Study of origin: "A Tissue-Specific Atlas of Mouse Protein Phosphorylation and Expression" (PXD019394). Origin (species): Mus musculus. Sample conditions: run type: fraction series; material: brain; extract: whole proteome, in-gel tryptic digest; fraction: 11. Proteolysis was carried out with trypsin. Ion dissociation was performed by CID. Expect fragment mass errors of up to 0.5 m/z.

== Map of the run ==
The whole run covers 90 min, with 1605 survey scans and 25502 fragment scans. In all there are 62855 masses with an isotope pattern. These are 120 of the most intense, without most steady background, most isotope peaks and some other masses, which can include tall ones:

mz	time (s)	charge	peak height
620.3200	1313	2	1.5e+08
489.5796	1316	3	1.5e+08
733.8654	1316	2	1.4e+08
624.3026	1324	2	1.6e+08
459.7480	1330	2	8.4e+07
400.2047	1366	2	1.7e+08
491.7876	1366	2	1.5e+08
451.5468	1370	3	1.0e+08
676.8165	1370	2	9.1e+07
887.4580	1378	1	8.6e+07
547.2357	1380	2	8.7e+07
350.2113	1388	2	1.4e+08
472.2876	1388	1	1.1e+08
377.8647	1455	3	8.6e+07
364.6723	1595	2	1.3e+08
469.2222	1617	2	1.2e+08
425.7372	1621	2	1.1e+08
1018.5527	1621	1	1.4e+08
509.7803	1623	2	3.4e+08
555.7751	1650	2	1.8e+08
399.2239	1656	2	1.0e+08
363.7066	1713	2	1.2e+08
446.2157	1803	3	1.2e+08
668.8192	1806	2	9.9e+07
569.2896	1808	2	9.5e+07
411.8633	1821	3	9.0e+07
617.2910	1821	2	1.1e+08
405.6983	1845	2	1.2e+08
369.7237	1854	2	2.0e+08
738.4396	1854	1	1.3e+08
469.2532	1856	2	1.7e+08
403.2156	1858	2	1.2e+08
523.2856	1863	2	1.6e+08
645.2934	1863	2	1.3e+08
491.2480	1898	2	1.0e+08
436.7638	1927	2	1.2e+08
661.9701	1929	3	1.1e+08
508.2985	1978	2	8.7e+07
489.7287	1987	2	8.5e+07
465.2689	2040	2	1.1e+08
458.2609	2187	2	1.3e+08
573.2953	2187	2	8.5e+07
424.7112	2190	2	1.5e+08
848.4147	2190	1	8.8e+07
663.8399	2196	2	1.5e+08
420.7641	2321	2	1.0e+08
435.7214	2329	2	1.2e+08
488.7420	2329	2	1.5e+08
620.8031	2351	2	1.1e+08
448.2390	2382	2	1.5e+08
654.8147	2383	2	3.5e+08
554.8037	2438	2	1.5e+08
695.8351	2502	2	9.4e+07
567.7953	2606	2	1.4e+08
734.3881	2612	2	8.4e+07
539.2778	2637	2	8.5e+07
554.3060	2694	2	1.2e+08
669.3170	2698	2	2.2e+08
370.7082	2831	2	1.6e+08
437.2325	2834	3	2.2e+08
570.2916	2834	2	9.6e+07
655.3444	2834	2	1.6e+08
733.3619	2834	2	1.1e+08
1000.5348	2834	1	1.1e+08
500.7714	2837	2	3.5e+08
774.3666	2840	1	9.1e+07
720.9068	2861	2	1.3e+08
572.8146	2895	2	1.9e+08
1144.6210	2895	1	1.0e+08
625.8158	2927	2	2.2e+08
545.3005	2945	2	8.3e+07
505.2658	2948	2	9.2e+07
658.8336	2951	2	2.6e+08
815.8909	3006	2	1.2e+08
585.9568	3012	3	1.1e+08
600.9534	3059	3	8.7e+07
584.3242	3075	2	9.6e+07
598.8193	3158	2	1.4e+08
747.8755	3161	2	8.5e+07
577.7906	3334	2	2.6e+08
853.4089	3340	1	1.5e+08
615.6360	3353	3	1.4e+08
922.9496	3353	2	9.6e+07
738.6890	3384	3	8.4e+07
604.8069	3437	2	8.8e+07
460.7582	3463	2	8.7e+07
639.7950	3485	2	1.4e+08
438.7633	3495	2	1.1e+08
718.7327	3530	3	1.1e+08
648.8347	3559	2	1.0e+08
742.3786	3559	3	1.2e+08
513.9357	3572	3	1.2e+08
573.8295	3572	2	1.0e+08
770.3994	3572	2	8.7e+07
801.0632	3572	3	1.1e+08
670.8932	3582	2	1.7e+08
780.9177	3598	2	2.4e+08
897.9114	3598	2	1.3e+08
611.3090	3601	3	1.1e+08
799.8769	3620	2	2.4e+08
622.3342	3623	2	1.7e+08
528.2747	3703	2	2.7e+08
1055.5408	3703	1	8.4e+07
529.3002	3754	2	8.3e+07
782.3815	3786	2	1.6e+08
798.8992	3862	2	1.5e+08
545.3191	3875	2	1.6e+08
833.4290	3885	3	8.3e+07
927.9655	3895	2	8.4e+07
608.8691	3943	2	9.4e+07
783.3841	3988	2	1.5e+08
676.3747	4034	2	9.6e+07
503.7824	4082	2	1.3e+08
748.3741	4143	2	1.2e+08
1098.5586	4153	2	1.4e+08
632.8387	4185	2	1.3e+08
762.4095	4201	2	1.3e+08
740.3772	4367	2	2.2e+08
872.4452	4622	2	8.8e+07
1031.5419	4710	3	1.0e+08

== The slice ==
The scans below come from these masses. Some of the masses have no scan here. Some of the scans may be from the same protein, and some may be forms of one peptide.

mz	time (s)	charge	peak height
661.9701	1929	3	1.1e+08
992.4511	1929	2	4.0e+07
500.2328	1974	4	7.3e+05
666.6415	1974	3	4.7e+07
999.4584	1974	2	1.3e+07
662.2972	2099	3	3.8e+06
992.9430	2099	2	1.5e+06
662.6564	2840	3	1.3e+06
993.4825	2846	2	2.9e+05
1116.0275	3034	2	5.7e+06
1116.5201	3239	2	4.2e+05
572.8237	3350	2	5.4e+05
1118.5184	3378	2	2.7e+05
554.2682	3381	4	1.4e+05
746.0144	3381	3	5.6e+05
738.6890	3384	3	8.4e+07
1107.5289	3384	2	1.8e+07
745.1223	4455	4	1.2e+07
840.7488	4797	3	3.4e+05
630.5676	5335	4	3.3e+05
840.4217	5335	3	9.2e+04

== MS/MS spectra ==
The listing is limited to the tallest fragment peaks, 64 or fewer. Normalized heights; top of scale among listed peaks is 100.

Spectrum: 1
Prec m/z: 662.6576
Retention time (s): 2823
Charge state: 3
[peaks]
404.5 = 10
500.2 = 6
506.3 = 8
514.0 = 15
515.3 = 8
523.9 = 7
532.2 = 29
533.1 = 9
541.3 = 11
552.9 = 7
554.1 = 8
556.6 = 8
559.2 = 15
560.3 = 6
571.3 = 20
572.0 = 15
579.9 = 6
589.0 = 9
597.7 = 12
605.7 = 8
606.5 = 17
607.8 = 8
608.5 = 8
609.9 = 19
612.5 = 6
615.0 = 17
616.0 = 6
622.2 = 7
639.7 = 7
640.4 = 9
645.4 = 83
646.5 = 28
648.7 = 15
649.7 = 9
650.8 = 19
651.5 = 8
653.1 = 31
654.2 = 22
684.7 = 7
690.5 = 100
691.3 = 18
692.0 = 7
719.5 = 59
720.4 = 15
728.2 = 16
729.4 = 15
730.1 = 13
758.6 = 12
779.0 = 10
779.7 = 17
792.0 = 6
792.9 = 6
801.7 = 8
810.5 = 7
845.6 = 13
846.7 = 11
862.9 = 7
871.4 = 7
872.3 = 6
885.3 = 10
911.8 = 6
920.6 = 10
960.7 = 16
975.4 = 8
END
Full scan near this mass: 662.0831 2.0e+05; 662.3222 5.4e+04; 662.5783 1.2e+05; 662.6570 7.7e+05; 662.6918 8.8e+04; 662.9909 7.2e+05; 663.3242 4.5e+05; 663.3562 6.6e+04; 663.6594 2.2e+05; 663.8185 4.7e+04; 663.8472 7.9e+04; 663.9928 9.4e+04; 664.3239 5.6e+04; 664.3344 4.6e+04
Ions assigned: 645.4 y6, 646.5 y6 isotope, 615.0 b12++, 728.2 b14++, 960.7 y9, 514.0 b10++, 845.6 y8, 758.6 y7, 885.3 b17++, 404.5 y4, 589.0 y11++, 810.5 b8, 792.0 b15++
Best candidate: FPVNHGASSEDSLLQDAAK
ID confidence: near certain, 99%
Source protein: Ubiquitin carboxyl-terminal hydrolase isozyme L1 (Uchl1, Q9R0P9)

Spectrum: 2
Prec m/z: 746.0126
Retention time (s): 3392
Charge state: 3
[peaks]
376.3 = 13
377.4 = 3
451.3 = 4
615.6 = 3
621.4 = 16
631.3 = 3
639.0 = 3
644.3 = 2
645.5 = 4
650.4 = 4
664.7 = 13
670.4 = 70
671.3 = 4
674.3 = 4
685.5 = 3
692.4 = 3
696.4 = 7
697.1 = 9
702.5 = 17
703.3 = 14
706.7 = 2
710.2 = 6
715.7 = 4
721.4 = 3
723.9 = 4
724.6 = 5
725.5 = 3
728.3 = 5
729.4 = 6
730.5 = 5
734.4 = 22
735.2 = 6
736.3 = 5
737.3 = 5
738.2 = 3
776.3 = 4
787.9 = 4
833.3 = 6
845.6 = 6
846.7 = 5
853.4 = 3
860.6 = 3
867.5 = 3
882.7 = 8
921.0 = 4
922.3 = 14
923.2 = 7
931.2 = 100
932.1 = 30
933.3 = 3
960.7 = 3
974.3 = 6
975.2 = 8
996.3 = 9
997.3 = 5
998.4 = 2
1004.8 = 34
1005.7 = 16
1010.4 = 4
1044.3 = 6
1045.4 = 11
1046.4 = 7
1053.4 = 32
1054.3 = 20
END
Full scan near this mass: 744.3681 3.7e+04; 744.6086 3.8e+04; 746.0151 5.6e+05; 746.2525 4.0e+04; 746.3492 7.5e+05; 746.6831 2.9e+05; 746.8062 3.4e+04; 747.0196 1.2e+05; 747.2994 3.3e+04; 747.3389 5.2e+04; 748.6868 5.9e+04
Ions assigned: 931.2 y18++, 1004.8 y19++, 1053.4 y20++, 702.5 y20+++, 621.4 y18+++, 376.3 b3, 1045.4 b20++, 882.7 y17++, 845.6 y8, 377.4 b3 isotope
Best candidate: MPFPVNHGASSEDSLLQDAAK and a sodium ion in place of a proton (+21.982 Da), position not fixed by the fragments
ID confidence: very likely, 90%
Source protein: Ubiquitin carboxyl-terminal hydrolase isozyme L1 (Uchl1, Q9R0P9)

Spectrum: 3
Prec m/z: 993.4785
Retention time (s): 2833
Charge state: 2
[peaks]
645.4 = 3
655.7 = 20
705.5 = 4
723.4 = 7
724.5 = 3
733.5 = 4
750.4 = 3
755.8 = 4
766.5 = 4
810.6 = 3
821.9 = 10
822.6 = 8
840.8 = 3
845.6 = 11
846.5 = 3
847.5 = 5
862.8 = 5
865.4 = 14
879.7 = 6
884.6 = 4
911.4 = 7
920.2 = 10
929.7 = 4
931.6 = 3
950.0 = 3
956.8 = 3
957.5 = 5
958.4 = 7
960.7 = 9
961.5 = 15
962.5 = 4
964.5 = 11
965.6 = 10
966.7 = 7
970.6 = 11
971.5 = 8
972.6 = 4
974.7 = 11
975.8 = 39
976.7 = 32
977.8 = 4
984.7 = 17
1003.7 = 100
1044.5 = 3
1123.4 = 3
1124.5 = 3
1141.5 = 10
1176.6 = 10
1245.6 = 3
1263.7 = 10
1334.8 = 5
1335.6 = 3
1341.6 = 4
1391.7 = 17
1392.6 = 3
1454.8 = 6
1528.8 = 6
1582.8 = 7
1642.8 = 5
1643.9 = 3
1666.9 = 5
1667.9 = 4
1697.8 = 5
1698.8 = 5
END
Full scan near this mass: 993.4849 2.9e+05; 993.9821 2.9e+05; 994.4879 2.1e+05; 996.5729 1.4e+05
The same neutral mass as scan 1, in a different charge state and at about the same time. The peaks in common include that scan's b8, y6, y8 and y9.
Ions assigned: 1391.7 y14, 984.7 precursor-H2O++, 845.6 y8, 1263.7 y12, 1141.5 b11, 821.9 y16++, 920.2 y18++, 1176.6 y11, 960.7 y9, 723.4 b7, 1582.8 b15, 1454.8 b14, 1528.8 y15, 1334.8 y13, 1697.8 b16, 1642.8 y16, 1698.8 b16 isotope, 1341.6 b13, 705.5 b7-H2O, 1245.6 y12-H2O, 1335.6 y13 isotope, 1392.6 y14 isotope, 1643.9 y16 isotope, 645.4 y6, 846.5 y8 isotope, 1123.4 b11-H2O, 724.5 b7 isotope, 810.6 b8
Best candidate: FPVNHGASSEDSLLQDAAK
ID confidence: near certain, 99%
Source protein: Ubiquitin carboxyl-terminal hydrolase isozyme L1 (Uchl1, Q9R0P9)

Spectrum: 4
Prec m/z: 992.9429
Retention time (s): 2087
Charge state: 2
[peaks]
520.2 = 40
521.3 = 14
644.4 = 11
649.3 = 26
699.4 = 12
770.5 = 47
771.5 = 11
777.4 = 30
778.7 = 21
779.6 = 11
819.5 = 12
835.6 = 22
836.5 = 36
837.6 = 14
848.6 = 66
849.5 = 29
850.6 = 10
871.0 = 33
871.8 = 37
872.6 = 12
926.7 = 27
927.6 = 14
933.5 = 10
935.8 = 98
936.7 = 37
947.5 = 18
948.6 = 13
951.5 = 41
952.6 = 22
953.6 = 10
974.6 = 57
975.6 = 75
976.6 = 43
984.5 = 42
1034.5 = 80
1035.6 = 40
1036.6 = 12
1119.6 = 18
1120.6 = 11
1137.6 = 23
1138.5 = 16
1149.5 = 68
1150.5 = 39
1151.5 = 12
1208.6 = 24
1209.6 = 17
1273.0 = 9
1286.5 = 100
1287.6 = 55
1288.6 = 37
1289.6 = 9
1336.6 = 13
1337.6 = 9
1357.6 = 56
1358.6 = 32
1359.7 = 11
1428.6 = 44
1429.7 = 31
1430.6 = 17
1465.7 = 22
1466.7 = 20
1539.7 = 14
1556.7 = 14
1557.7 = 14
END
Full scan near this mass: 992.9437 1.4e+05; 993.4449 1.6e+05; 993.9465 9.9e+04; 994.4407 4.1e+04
Ions assigned: 1286.5 y11, 935.8 y17++, 1034.5 y9, 1149.5 y10, 848.6 y7, 1357.6 y12, 1287.6 y11 isotope, 1428.6 y13, 951.5 b9, 520.2 y4, 1035.6 y9 isotope, 1150.5 y10 isotope, 836.5 b8, 871.0 y16++, 1358.6 y12 isotope, 1429.7 y13 isotope, 777.4 y6, 849.5 y7 isotope, 649.3 y5, 1208.6 b12, 1137.6 b11, 952.6 b9 isotope, 835.6 y15++, 1465.7 b14, 1466.7 b14 isotope, 1119.6 b11-H2O, 947.5 y8, 1209.6 b12 isotope, 1138.5 b11 isotope, 521.3 y4 isotope, 1539.7 y14-NH3, 1557.7 y14 isotope, 1556.7 y14, 837.6 b8 isotope, 1336.6 b13, 948.6 y8 isotope, 819.5 b8-NH3, 699.4 b7, 933.5 b9-H2O, 1337.6 b13 isotope
Best candidate: N(+0.98)EAIQAAHDSVAQEGQC(+57.02)R
ID confidence: very likely, 90%
Source protein: Ubiquitin carboxyl-terminal hydrolase isozyme L1 (Uchl1, Q9R0P9)

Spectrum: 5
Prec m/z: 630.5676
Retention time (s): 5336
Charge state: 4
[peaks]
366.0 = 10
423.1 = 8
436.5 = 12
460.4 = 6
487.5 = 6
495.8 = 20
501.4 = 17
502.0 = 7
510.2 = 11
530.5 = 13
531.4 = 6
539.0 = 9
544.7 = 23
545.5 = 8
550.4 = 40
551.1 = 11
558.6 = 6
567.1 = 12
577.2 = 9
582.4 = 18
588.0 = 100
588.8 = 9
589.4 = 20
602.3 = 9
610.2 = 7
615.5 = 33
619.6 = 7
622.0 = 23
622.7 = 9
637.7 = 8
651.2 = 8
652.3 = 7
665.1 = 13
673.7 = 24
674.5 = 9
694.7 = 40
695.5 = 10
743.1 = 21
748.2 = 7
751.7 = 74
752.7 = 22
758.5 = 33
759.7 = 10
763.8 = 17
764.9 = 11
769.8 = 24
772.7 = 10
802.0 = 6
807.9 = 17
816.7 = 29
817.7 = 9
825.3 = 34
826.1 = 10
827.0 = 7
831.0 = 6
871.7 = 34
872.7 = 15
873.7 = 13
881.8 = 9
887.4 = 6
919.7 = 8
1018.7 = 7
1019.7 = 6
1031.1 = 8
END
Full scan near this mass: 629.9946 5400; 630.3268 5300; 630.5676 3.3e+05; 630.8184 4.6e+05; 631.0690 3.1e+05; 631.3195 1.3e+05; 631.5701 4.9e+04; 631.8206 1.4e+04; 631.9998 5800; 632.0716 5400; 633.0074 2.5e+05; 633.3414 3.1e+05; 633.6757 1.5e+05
Ions assigned: 588.0 y10++, 751.7 y13++, 694.7 y12++, 550.4 y14+++, 871.7 b7, 825.3 y14++, 758.5 b6, 769.8 y19+++, 673.7 b11++, 589.4 y5, 807.9 y20+++, 872.7 b7 isotope, 530.5 y9++, 567.1 b9++, 436.5 b7++, 510.2 b8++, 881.8 y15++, 637.7 y11++, 502.0 y8++, 1018.7 b8, 460.4 y4
Best candidate: VNFHFILFNNVDGHLYELDGR
ID confidence: near certain, 99%
Source protein: Ubiquitin carboxyl-terminal hydrolase isozyme L1 (Uchl1, Q9R0P9)

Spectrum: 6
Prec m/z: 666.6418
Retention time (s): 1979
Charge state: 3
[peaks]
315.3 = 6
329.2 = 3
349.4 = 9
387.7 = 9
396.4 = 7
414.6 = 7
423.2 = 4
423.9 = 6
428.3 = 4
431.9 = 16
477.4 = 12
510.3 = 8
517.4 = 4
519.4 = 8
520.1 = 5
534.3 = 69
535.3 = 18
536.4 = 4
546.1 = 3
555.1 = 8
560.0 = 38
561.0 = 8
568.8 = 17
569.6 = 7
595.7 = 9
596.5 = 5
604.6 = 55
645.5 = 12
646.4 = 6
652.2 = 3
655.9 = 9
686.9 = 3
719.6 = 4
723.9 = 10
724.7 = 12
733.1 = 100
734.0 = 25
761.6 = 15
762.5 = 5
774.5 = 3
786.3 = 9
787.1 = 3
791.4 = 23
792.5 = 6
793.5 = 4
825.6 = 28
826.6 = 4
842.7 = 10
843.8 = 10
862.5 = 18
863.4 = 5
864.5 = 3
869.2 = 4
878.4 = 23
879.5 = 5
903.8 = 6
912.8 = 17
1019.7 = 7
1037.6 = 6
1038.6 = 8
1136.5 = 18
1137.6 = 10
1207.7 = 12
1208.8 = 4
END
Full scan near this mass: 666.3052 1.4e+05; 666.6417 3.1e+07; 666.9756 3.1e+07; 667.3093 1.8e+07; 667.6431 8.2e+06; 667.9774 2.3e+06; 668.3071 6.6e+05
Ions assigned: 733.1 b14++, 534.3 y4, 604.6 b12++, 560.0 b11-H2O++, 825.6 b16++, 791.4 y6, 878.4 y16++, 1136.5 b11, 535.3 y4 isotope, 862.5 y7, 912.8 b17++, 568.8 b11++, 431.9 y7++, 761.6 b15++, 1207.7 b12, 477.4 y3, 842.7 y15++, 723.9 b14-H2O++, 1137.6 b11 isotope, 595.7 b12-H2O++ or b12-NH3++, 349.4 y2, 786.3 y14++, 510.3 b10-H2O++, 519.4 b10++, 396.4 y6++, 315.3 b3, 1037.6 b10, 792.5 y6 isotope, 863.4 y7 isotope, 428.3 b4, 1208.8 b12 isotope, 517.4 y4-NH3, 774.5 y6-NH3
Best candidate: NEAIQAAHDSVAQEGQC(+71.04)R
ID confidence: very likely, 90%
Source protein: Ubiquitin carboxyl-terminal hydrolase isozyme L1 (Uchl1, Q9R0P9)

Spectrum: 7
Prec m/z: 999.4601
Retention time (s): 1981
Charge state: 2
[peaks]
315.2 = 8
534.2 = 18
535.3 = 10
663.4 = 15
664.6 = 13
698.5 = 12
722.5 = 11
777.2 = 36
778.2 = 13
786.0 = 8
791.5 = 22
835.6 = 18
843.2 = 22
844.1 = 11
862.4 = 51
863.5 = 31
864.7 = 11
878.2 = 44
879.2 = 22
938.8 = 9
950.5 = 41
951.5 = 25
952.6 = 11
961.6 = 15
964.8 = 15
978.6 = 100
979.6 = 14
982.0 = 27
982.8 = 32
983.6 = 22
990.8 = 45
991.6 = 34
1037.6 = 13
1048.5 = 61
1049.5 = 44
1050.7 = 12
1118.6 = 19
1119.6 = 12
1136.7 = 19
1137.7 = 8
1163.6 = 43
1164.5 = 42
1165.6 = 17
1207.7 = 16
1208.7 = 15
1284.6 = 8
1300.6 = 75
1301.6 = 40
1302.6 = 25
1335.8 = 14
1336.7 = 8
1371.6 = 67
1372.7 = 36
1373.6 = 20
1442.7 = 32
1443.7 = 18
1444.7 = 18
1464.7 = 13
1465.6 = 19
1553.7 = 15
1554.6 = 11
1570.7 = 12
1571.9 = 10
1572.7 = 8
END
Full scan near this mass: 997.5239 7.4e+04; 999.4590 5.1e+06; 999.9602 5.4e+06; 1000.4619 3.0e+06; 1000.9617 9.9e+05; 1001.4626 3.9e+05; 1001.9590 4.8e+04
The same neutral mass as scan 6, at another charge and at about the same time. The peaks in common include that scan's b3, b10, b12, y4, y6, y7, y14++ and y16++.
Ions assigned: 1300.6 y11, 1371.6 y12, 1048.5 y9, 862.4 y7, 990.8 precursor-H2O++, 1049.5 y9 isotope, 878.2 y16++, 1163.6 y10, 950.5 b9, 1301.6 y11 isotope, 1372.7 y12 isotope, 1442.7 y13, 863.5 y7 isotope, 951.5 b9 isotope, 791.5 y6, 1118.6 b11-H2O, 835.6 b8, 1443.7 y13 isotope, 534.2 y4, 1207.7 b12, 663.4 y5, 1553.7 y14-NH3, 961.6 y8, 1208.7 b12 isotope, 1335.8 b13, 1464.7 b14, 1037.6 b10, 698.5 b7, 1570.7 y14, 1554.6 y14-NH3 isotope, 1571.9 y14 isotope, 1336.7 b13 isotope, 315.2 b3, 786.0 y14++
Best candidate: NEAIQAAHDSVAQEGQC(+71.04)R
ID confidence: likely, 70%
Source protein: Ubiquitin carboxyl-terminal hydrolase isozyme L1 (Uchl1, Q9R0P9), if the peptide is right

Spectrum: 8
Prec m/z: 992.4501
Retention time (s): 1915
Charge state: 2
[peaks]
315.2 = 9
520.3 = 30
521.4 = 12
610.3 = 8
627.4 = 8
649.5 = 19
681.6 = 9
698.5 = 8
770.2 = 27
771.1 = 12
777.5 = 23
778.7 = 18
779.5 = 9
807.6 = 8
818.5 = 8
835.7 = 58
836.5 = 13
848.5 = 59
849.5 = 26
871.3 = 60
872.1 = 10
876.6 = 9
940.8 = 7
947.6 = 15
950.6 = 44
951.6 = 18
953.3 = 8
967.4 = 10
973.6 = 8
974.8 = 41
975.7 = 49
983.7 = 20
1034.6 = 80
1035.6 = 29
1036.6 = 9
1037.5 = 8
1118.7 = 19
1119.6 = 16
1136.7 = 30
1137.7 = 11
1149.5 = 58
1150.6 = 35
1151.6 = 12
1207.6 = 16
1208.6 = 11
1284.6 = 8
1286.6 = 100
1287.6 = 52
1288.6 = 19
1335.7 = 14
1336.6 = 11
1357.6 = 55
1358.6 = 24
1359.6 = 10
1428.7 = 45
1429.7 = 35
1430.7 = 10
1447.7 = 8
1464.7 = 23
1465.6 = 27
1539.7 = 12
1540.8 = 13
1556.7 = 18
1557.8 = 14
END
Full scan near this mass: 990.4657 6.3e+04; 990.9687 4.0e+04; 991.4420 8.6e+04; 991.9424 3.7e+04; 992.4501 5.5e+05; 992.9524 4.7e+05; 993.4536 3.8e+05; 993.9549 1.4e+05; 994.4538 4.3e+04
Against scan 4, this peptide measures about 0.99 Da lighter. The peaks in common include scan 4's y9, y10, y11, y12, y13, y14, y15++ and y16++.
Ions assigned: 1286.6 y11, 1034.6 y9, 871.3 y16++, 848.5 y7, 835.7 y15++, 1149.5 y10, 1357.6 y12, 1287.6 y11 isotope, 1428.7 y13, 950.6 b9, 1150.6 y10 isotope, 1429.7 y13 isotope, 1136.7 b11, 520.3 y4, 1035.6 y9 isotope, 849.5 y7 isotope, 1358.6 y12 isotope, 1464.7 b14, 777.5 y6, 983.7 precursor-H2O++, 649.5 y5, 1118.7 b11-H2O, 951.6 b9 isotope, 1556.7 y14, 1207.6 b12, 947.6 y8, 1335.7 b13, 1557.8 y14 isotope, 1540.8 y14-NH3 isotope, 521.4 y4 isotope, 1539.7 y14-NH3, 1336.6 b13 isotope, 1137.7 b11 isotope, 1208.6 b12 isotope, 315.2 b3, 681.6 b7-NH3, 818.5 b8-NH3, 1447.7 b14-NH3, 807.6 a8, 610.3 b6-NH3, 1037.5 b10, 627.4 b6, 698.5 b7
Best candidate: NEAIQAAHDSVAQEGQC(+57.02)R
ID confidence: near certain, 99%
Source protein: Ubiquitin carboxyl-terminal hydrolase isozyme L1 (Uchl1, Q9R0P9)

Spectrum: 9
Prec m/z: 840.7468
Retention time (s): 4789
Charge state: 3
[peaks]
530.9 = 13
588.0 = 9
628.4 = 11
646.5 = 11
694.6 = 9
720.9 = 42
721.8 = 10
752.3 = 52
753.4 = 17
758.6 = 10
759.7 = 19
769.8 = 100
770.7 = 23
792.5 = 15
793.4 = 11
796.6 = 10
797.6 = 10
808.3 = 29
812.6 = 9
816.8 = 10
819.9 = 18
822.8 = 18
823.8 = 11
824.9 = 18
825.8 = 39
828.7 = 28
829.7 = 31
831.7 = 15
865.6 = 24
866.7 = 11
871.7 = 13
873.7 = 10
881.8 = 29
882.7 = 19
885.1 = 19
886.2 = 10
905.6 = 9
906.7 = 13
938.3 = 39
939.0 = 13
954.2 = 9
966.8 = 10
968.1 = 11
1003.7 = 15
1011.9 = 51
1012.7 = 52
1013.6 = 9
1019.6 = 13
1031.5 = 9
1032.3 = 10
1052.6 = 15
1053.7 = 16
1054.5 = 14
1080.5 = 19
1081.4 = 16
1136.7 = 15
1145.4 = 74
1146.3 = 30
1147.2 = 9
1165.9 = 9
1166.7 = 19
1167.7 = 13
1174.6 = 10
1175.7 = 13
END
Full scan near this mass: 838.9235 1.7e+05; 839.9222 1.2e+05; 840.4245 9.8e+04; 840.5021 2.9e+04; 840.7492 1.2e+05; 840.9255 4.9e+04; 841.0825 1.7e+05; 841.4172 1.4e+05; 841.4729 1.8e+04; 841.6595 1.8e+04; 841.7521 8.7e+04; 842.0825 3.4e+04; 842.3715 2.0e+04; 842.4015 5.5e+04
Ions assigned: 769.8 y19+++, 1145.4 b19++, 752.3 y6, 1011.9 y17++, 720.9 y18+++, 938.3 y16++, 825.8 y14++, 828.7 b14++, 865.6 y7, 885.1 b15++, 1080.5 y18++, 753.4 y6 isotope, 866.7 y7 isotope, 966.8 b16++, 1174.6 y10, 588.0 y10++, 694.6 y12++
Best candidate: VNFHFILFN(+0.98)NVDGHLYELDGR
ID confidence: toss-up, 40%
Alternatives: VNFHFILFNN(+0.98)VDGHLYELDGR [long shot, 35%]
Same sequence; the site is what is uncertain.
Source protein: Ubiquitin carboxyl-terminal hydrolase isozyme L1 (Uchl1, Q9R0P9), if the peptide is right

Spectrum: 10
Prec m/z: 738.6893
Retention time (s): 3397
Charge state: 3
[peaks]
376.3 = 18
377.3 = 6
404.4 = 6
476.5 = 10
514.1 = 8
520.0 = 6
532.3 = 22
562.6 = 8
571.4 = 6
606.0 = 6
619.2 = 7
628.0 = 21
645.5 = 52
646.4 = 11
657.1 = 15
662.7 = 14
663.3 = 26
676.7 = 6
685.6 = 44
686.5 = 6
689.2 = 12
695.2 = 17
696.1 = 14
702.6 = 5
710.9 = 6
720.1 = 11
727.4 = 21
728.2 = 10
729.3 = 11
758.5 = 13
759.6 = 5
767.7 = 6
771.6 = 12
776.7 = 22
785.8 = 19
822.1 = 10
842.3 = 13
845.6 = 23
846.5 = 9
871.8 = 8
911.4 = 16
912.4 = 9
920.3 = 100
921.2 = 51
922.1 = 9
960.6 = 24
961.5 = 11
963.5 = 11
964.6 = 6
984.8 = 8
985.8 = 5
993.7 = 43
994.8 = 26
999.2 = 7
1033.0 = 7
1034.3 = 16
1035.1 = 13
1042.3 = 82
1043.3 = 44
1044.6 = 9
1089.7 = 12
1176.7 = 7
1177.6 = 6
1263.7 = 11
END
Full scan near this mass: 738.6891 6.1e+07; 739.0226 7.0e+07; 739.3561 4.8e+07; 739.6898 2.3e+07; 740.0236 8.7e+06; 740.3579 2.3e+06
Against scan 2, the neutral mass is about 21.97 Da lighter. Shared peaks include that scan's b3 and y8. Moved by the same mass, divided by the ion's charge: that scan's y18++ to 920.3, y19++ to 993.7, y20++ to 1042.3, y20+++ to 695.2.
Ions assigned: 920.3 y18++, 1042.3 y20++, 645.5 y6, 685.6 b13++, 993.7 y19++, 960.6 y9, 845.6 y8, 776.7 b15-H2O++, 532.3 y5, 628.0 b12++, 785.8 b15++, 376.3 b3, 695.2 y20+++, 842.3 b16++, 758.5 y7, 1089.7 y10, 720.1 b14-H2O++, 963.5 b18++, 729.3 b14++, 1263.7 y12, 646.4 y6 isotope, 961.5 y9 isotope, 822.1 y16++, 476.5 b9++, 846.5 y8 isotope, 999.2 b19++, 1176.7 y11, 404.4 y4, 377.3 b3 isotope, 1177.6 y11 isotope, 520.0 b10++, 759.6 y7 isotope
Best candidate: MPFPVNHGASSEDSLLQDAAK
ID confidence: near certain, 99%
Source protein: Ubiquitin carboxyl-terminal hydrolase isozyme L1 (Uchl1, Q9R0P9)

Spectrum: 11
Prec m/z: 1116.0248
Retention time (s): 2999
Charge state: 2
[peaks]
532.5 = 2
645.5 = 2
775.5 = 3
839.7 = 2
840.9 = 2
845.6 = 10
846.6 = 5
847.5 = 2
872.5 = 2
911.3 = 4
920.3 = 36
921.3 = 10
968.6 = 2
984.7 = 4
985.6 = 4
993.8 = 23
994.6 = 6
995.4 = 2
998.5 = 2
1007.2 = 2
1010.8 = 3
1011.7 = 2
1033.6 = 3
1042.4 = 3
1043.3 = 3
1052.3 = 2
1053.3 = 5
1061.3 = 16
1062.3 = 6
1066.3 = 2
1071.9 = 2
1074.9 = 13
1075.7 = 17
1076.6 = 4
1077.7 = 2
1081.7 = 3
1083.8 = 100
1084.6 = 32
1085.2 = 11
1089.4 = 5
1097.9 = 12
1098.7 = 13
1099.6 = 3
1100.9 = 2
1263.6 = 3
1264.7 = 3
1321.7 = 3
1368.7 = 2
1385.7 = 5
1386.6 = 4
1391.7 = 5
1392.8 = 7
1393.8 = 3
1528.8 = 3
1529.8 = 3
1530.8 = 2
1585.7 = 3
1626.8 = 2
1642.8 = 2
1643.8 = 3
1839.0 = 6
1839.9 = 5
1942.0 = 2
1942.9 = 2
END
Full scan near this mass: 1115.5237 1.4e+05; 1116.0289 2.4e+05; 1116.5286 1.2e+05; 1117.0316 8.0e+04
Relative to scan 10, this peptide measures about 16.99 Da heavier. Shared peaks include scan 10's y6, y8, y12, y18++ and y19++.
Ions assigned: 920.3 y18++, 993.8 y19++, 845.6 y8, 1391.7 y14, 846.6 y8 isotope, 1386.6 b13, 1033.6 y20-H2O++, 1263.6 y12, 1528.8 y15, 1264.7 y12 isotope, 1529.8 y15 isotope, 1643.8 y16, 1942.9 b18, 1626.8 y16-NH3, 1368.7 b13-H2O, 645.5 y6
Best candidate: M(+15.99)PFPVN(+0.98)HGASSEDSLLQDAAK
ID confidence: toss-up, 50%
Alternatives: M(+15.99)PFPVNHGASSEDSLLQDAAK via the M+1 peak [toss-up, 40%]
A deamidated peptide is hard to tell from a heavier isotope of the unmodified one.
Source protein: Ubiquitin carboxyl-terminal hydrolase isozyme L1 (Uchl1, Q9R0P9)

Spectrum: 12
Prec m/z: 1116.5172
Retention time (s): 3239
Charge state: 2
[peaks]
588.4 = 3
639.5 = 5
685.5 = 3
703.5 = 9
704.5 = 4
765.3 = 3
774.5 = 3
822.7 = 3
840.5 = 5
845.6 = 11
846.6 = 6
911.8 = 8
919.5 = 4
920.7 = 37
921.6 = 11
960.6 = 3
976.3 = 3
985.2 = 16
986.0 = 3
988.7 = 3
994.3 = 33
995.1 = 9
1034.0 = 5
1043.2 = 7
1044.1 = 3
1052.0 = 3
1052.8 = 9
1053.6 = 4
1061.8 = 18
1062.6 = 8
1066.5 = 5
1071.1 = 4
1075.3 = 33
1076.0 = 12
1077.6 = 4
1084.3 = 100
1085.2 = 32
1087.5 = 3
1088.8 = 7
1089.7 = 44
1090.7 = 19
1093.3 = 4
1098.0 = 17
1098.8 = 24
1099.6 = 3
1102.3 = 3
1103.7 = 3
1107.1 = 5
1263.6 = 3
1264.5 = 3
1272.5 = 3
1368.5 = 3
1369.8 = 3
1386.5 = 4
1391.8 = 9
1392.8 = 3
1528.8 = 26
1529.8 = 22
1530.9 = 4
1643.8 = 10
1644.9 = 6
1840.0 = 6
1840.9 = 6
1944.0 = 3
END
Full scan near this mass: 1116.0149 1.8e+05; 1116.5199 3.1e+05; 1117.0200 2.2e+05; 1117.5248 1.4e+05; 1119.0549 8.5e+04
Ions assigned: 1089.7 y10, 920.7 y18++, 994.3 y19++, 1528.8 y15, 1529.8 y15 isotope, 1090.7 y10 isotope, 985.2 y19-H2O++, 845.6 y8, 1643.8 y16, 1391.8 y14, 703.5 b6, 911.8 y18-H2O++, 1840.9 y18 isotope, 1840.0 y18, 846.6 y8 isotope, 1644.9 y16 isotope, 1107.1 precursor-H2O++, 840.5 b7, 1386.5 b13, 704.5 b6 isotope, 822.7 y16++, 960.6 y9, 1263.6 y12, 685.5 b6-H2O, 1392.8 y14 isotope, 1264.5 y12 isotope, 1369.8 b13-NH3, 588.4 b5
Best candidate: M(+15.99)PFPVN(+0.98)HGASSEDSLLQDAAK via the M+1 peak
ID confidence: likely, 80%
Alternatives: M(+15.99)PFPVN(+0.98)HGASSEDSLLQ(+0.98)DAAK [long shot, 5%]
A deamidated peptide is hard to tell from a heavier isotope of the unmodified one.
Source protein: Ubiquitin carboxyl-terminal hydrolase isozyme L1 (Uchl1, Q9R0P9)

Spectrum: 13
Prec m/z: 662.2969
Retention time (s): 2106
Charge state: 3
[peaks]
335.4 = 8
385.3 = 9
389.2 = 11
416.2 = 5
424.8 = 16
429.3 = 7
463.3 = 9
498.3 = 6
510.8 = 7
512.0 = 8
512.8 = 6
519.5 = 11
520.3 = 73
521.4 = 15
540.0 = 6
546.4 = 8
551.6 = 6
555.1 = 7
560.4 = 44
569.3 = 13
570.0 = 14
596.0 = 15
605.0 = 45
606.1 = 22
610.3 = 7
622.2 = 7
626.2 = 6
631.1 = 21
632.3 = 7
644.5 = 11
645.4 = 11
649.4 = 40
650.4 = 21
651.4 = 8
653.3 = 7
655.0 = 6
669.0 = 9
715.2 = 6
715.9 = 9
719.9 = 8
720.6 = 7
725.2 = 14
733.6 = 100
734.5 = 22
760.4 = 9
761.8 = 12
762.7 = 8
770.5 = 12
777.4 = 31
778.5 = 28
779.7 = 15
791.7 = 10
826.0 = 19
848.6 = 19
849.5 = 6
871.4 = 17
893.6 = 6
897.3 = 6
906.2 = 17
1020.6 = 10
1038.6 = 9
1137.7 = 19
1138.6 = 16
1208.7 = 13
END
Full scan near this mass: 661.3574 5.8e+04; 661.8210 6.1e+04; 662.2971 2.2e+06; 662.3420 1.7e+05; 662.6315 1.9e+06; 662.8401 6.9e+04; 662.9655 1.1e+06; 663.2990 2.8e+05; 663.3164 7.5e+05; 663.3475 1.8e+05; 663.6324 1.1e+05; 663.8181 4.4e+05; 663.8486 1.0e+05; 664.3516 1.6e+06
The same neutral mass as scan 4, at another charge and at about the same time. Recurring here: scan 4's b11, b12, y4, y5, y6, y7 and y16++.
Ions assigned: 733.6 b14++, 520.3 y4, 605.0 b12++, 560.4 b11-H2O++, 649.4 y5, 777.4 y6, 650.4 y5 isotope, 826.0 b16++, 848.6 y7, 1137.7 b11, 906.2 b17++, 871.4 y16++, 1138.6 b11 isotope, 424.8 y7++, 596.0 b12-H2O++, 521.4 y4 isotope, 569.3 b11++, 1208.7 b12, 761.8 b15++, 1020.6 b10-H2O, 760.4 y6-NH3, 669.0 b13++, 463.3 y3, 1038.6 b10, 335.4 y2, 429.3 b4, 510.8 b10-H2O++, 849.5 y7 isotope
Best candidate: N(+0.98)EAIQAAHDSVAQEGQC(+57.02)R
ID confidence: likely, 75%
Alternatives: NEAIQ(+0.98)AAHDSVAQEGQC(+57.02)R [long shot, 5%]
Same sequence; the site is what is uncertain.
Source protein: Ubiquitin carboxyl-terminal hydrolase isozyme L1 (Uchl1, Q9R0P9), if the peptide is right

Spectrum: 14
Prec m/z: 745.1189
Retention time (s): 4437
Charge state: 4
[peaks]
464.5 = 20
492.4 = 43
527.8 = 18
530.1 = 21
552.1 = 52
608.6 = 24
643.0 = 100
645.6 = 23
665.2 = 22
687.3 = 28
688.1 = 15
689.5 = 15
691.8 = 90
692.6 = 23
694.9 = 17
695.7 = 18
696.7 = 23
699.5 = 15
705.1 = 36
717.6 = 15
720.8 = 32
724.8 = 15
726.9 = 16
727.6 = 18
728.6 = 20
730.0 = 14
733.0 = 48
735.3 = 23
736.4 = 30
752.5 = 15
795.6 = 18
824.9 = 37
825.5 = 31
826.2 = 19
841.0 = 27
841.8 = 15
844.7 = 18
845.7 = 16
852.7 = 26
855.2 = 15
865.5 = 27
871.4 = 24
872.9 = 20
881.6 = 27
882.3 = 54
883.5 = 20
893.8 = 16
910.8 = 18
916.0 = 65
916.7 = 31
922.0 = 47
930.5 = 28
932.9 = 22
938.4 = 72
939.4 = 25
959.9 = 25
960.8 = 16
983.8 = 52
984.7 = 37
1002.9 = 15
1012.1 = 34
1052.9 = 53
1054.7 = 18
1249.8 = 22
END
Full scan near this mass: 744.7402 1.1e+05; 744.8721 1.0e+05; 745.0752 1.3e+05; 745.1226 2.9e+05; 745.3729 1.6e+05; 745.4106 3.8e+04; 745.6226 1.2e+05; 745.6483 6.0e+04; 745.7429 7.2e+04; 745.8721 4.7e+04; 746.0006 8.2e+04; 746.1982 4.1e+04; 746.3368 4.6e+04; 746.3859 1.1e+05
Ions assigned: 938.4 y16++ or b8-H2O, 922.0 y23+++, 824.9 y14++, 705.1 b18+++, 720.8 y18+++, 865.5 y7, 881.6 y15++, 841.0 y21+++, 959.9 b16++, 735.3 y6-NH3, 752.5 y6
Best candidate: VDDKVN(+0.98)FHFILFNNVDGHLYELDGR
ID confidence: long shot, 35%
Alternatives: VDDKVNFHFILFNN(+0.98)VDGHLYELDGR [long shot, 35%]; VDDKVNFHFILFN(+0.98)NVDGHLYELDGR [long shot, 10%]
Same sequence; the site is what is uncertain.
Source protein: Ubiquitin carboxyl-terminal hydrolase isozyme L1 (Uchl1, Q9R0P9), if the peptide is right

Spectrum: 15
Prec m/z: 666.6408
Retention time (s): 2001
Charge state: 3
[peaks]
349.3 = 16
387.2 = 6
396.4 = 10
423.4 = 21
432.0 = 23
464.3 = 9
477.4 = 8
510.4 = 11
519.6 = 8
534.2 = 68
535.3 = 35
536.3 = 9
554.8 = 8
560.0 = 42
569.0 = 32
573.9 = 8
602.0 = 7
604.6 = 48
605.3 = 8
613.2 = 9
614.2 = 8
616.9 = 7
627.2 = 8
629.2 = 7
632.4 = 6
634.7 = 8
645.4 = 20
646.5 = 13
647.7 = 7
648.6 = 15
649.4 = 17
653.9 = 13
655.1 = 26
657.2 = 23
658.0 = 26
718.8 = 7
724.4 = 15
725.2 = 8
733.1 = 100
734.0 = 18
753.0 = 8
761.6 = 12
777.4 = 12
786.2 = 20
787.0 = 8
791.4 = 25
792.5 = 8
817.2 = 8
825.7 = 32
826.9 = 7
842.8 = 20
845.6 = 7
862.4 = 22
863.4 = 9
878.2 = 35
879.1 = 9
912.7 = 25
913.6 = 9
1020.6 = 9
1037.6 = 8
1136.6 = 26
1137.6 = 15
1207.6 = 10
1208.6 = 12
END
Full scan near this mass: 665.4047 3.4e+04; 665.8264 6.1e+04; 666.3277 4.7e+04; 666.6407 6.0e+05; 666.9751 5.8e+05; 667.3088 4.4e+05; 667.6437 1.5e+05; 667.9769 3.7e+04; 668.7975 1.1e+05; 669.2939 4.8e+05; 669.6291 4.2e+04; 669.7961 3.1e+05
The same precursor as scan 6 and at about the same time. Shared peaks include that scan's y4, y6, y6++, y7, y7++, y14++, y15++ and y16++.
Ions assigned: 733.1 b14++, 534.2 y4, 604.6 b12++, 560.0 b11-H2O++, 878.2 y16++, 825.7 b16++, 569.0 b11++, 1136.6 b11, 912.7 b17++, 791.4 y6, 432.0 y7++, 862.4 y7, 842.8 y15++, 645.4 y5-H2O, 786.2 y14++, 349.3 y2, 1137.6 b11 isotope, 761.6 b15++, 510.4 b10-H2O++, 1207.6 b12, 396.4 y6++, 863.4 y7 isotope, 792.5 y6 isotope, 1037.6 b10, 519.6 b10++, 477.4 y3, 845.6 y7-NH3
Best candidate: NEAIQAAHDSVAQEGQC(+71.04)R
ID confidence: very likely, 90%
Source protein: Ubiquitin carboxyl-terminal hydrolase isozyme L1 (Uchl1, Q9R0P9)

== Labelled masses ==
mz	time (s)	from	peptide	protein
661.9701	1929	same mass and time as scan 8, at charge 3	NEAIQAAHDSVAQEGQC(+57.02)R	Uchl1
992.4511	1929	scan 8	NEAIQAAHDSVAQEGQC(+57.02)R	Uchl1
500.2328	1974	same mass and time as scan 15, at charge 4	NEAIQAAHDSVAQEGQC(+71.04)R	Uchl1
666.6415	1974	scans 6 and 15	NEAIQAAHDSVAQEGQC(+71.04)R	Uchl1
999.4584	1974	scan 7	NEAIQAAHDSVAQEGQC(+71.04)R (uncertain)	Uchl1, if the peptide is right
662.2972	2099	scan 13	N(+0.98)EAIQAAHDSVAQEGQC(+57.02)R (uncertain)	Uchl1, if the peptide is right
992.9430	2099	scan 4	N(+0.98)EAIQAAHDSVAQEGQC(+57.02)R	Uchl1
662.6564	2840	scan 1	FPVNHGASSEDSLLQDAAK	Uchl1
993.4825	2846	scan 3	FPVNHGASSEDSLLQDAAK	Uchl1
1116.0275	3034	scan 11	M(+15.99)PFPVN(+0.98)HGASSEDSLLQDAAK (uncertain)	Uchl1
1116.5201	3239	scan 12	M(+15.99)PFPVN(+0.98)HGASSEDSLLQDAAK via the M+1 peak (uncertain)	Uchl1
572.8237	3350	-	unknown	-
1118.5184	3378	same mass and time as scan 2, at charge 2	MPFPVNHGASSEDSLLQDAAK with a sodium ion in place of a proton (+21.982 Da) (unlocalised)	Uchl1
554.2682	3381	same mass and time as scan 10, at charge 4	MPFPVNHGASSEDSLLQDAAK	Uchl1
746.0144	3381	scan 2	MPFPVNHGASSEDSLLQDAAK, carrying a sodium ion in place of a proton (+21.982 Da) at an undetermined site	Uchl1
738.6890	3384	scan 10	MPFPVNHGASSEDSLLQDAAK	Uchl1
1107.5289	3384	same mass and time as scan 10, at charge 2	MPFPVNHGASSEDSLLQDAAK	Uchl1
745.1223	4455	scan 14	VDDKVN(+0.98)FHFILFNNVDGHLYELDGR (only a guess)	Uchl1, if the peptide is right
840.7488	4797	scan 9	VNFHFILFN(+0.98)NVDGHLYELDGR (only a guess)	Uchl1, if the peptide is right
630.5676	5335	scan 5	VNFHFILFNNVDGHLYELDGR	Uchl1
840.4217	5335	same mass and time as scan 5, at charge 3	VNFHFILFNNVDGHLYELDGR	Uchl1

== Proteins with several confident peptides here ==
- Scans 1, 2, 3, 4, 5, 6, 8, 10, 11, 12 and 15: 4 peptides of Ubiquitin carboxyl-terminal hydrolase isozyme L1 (Uchl1, Q9R0P9). These scans cover residues 136-153 and 158-199 of its 223 residues. Scans 7, 9, 13 and 14 may belong here too.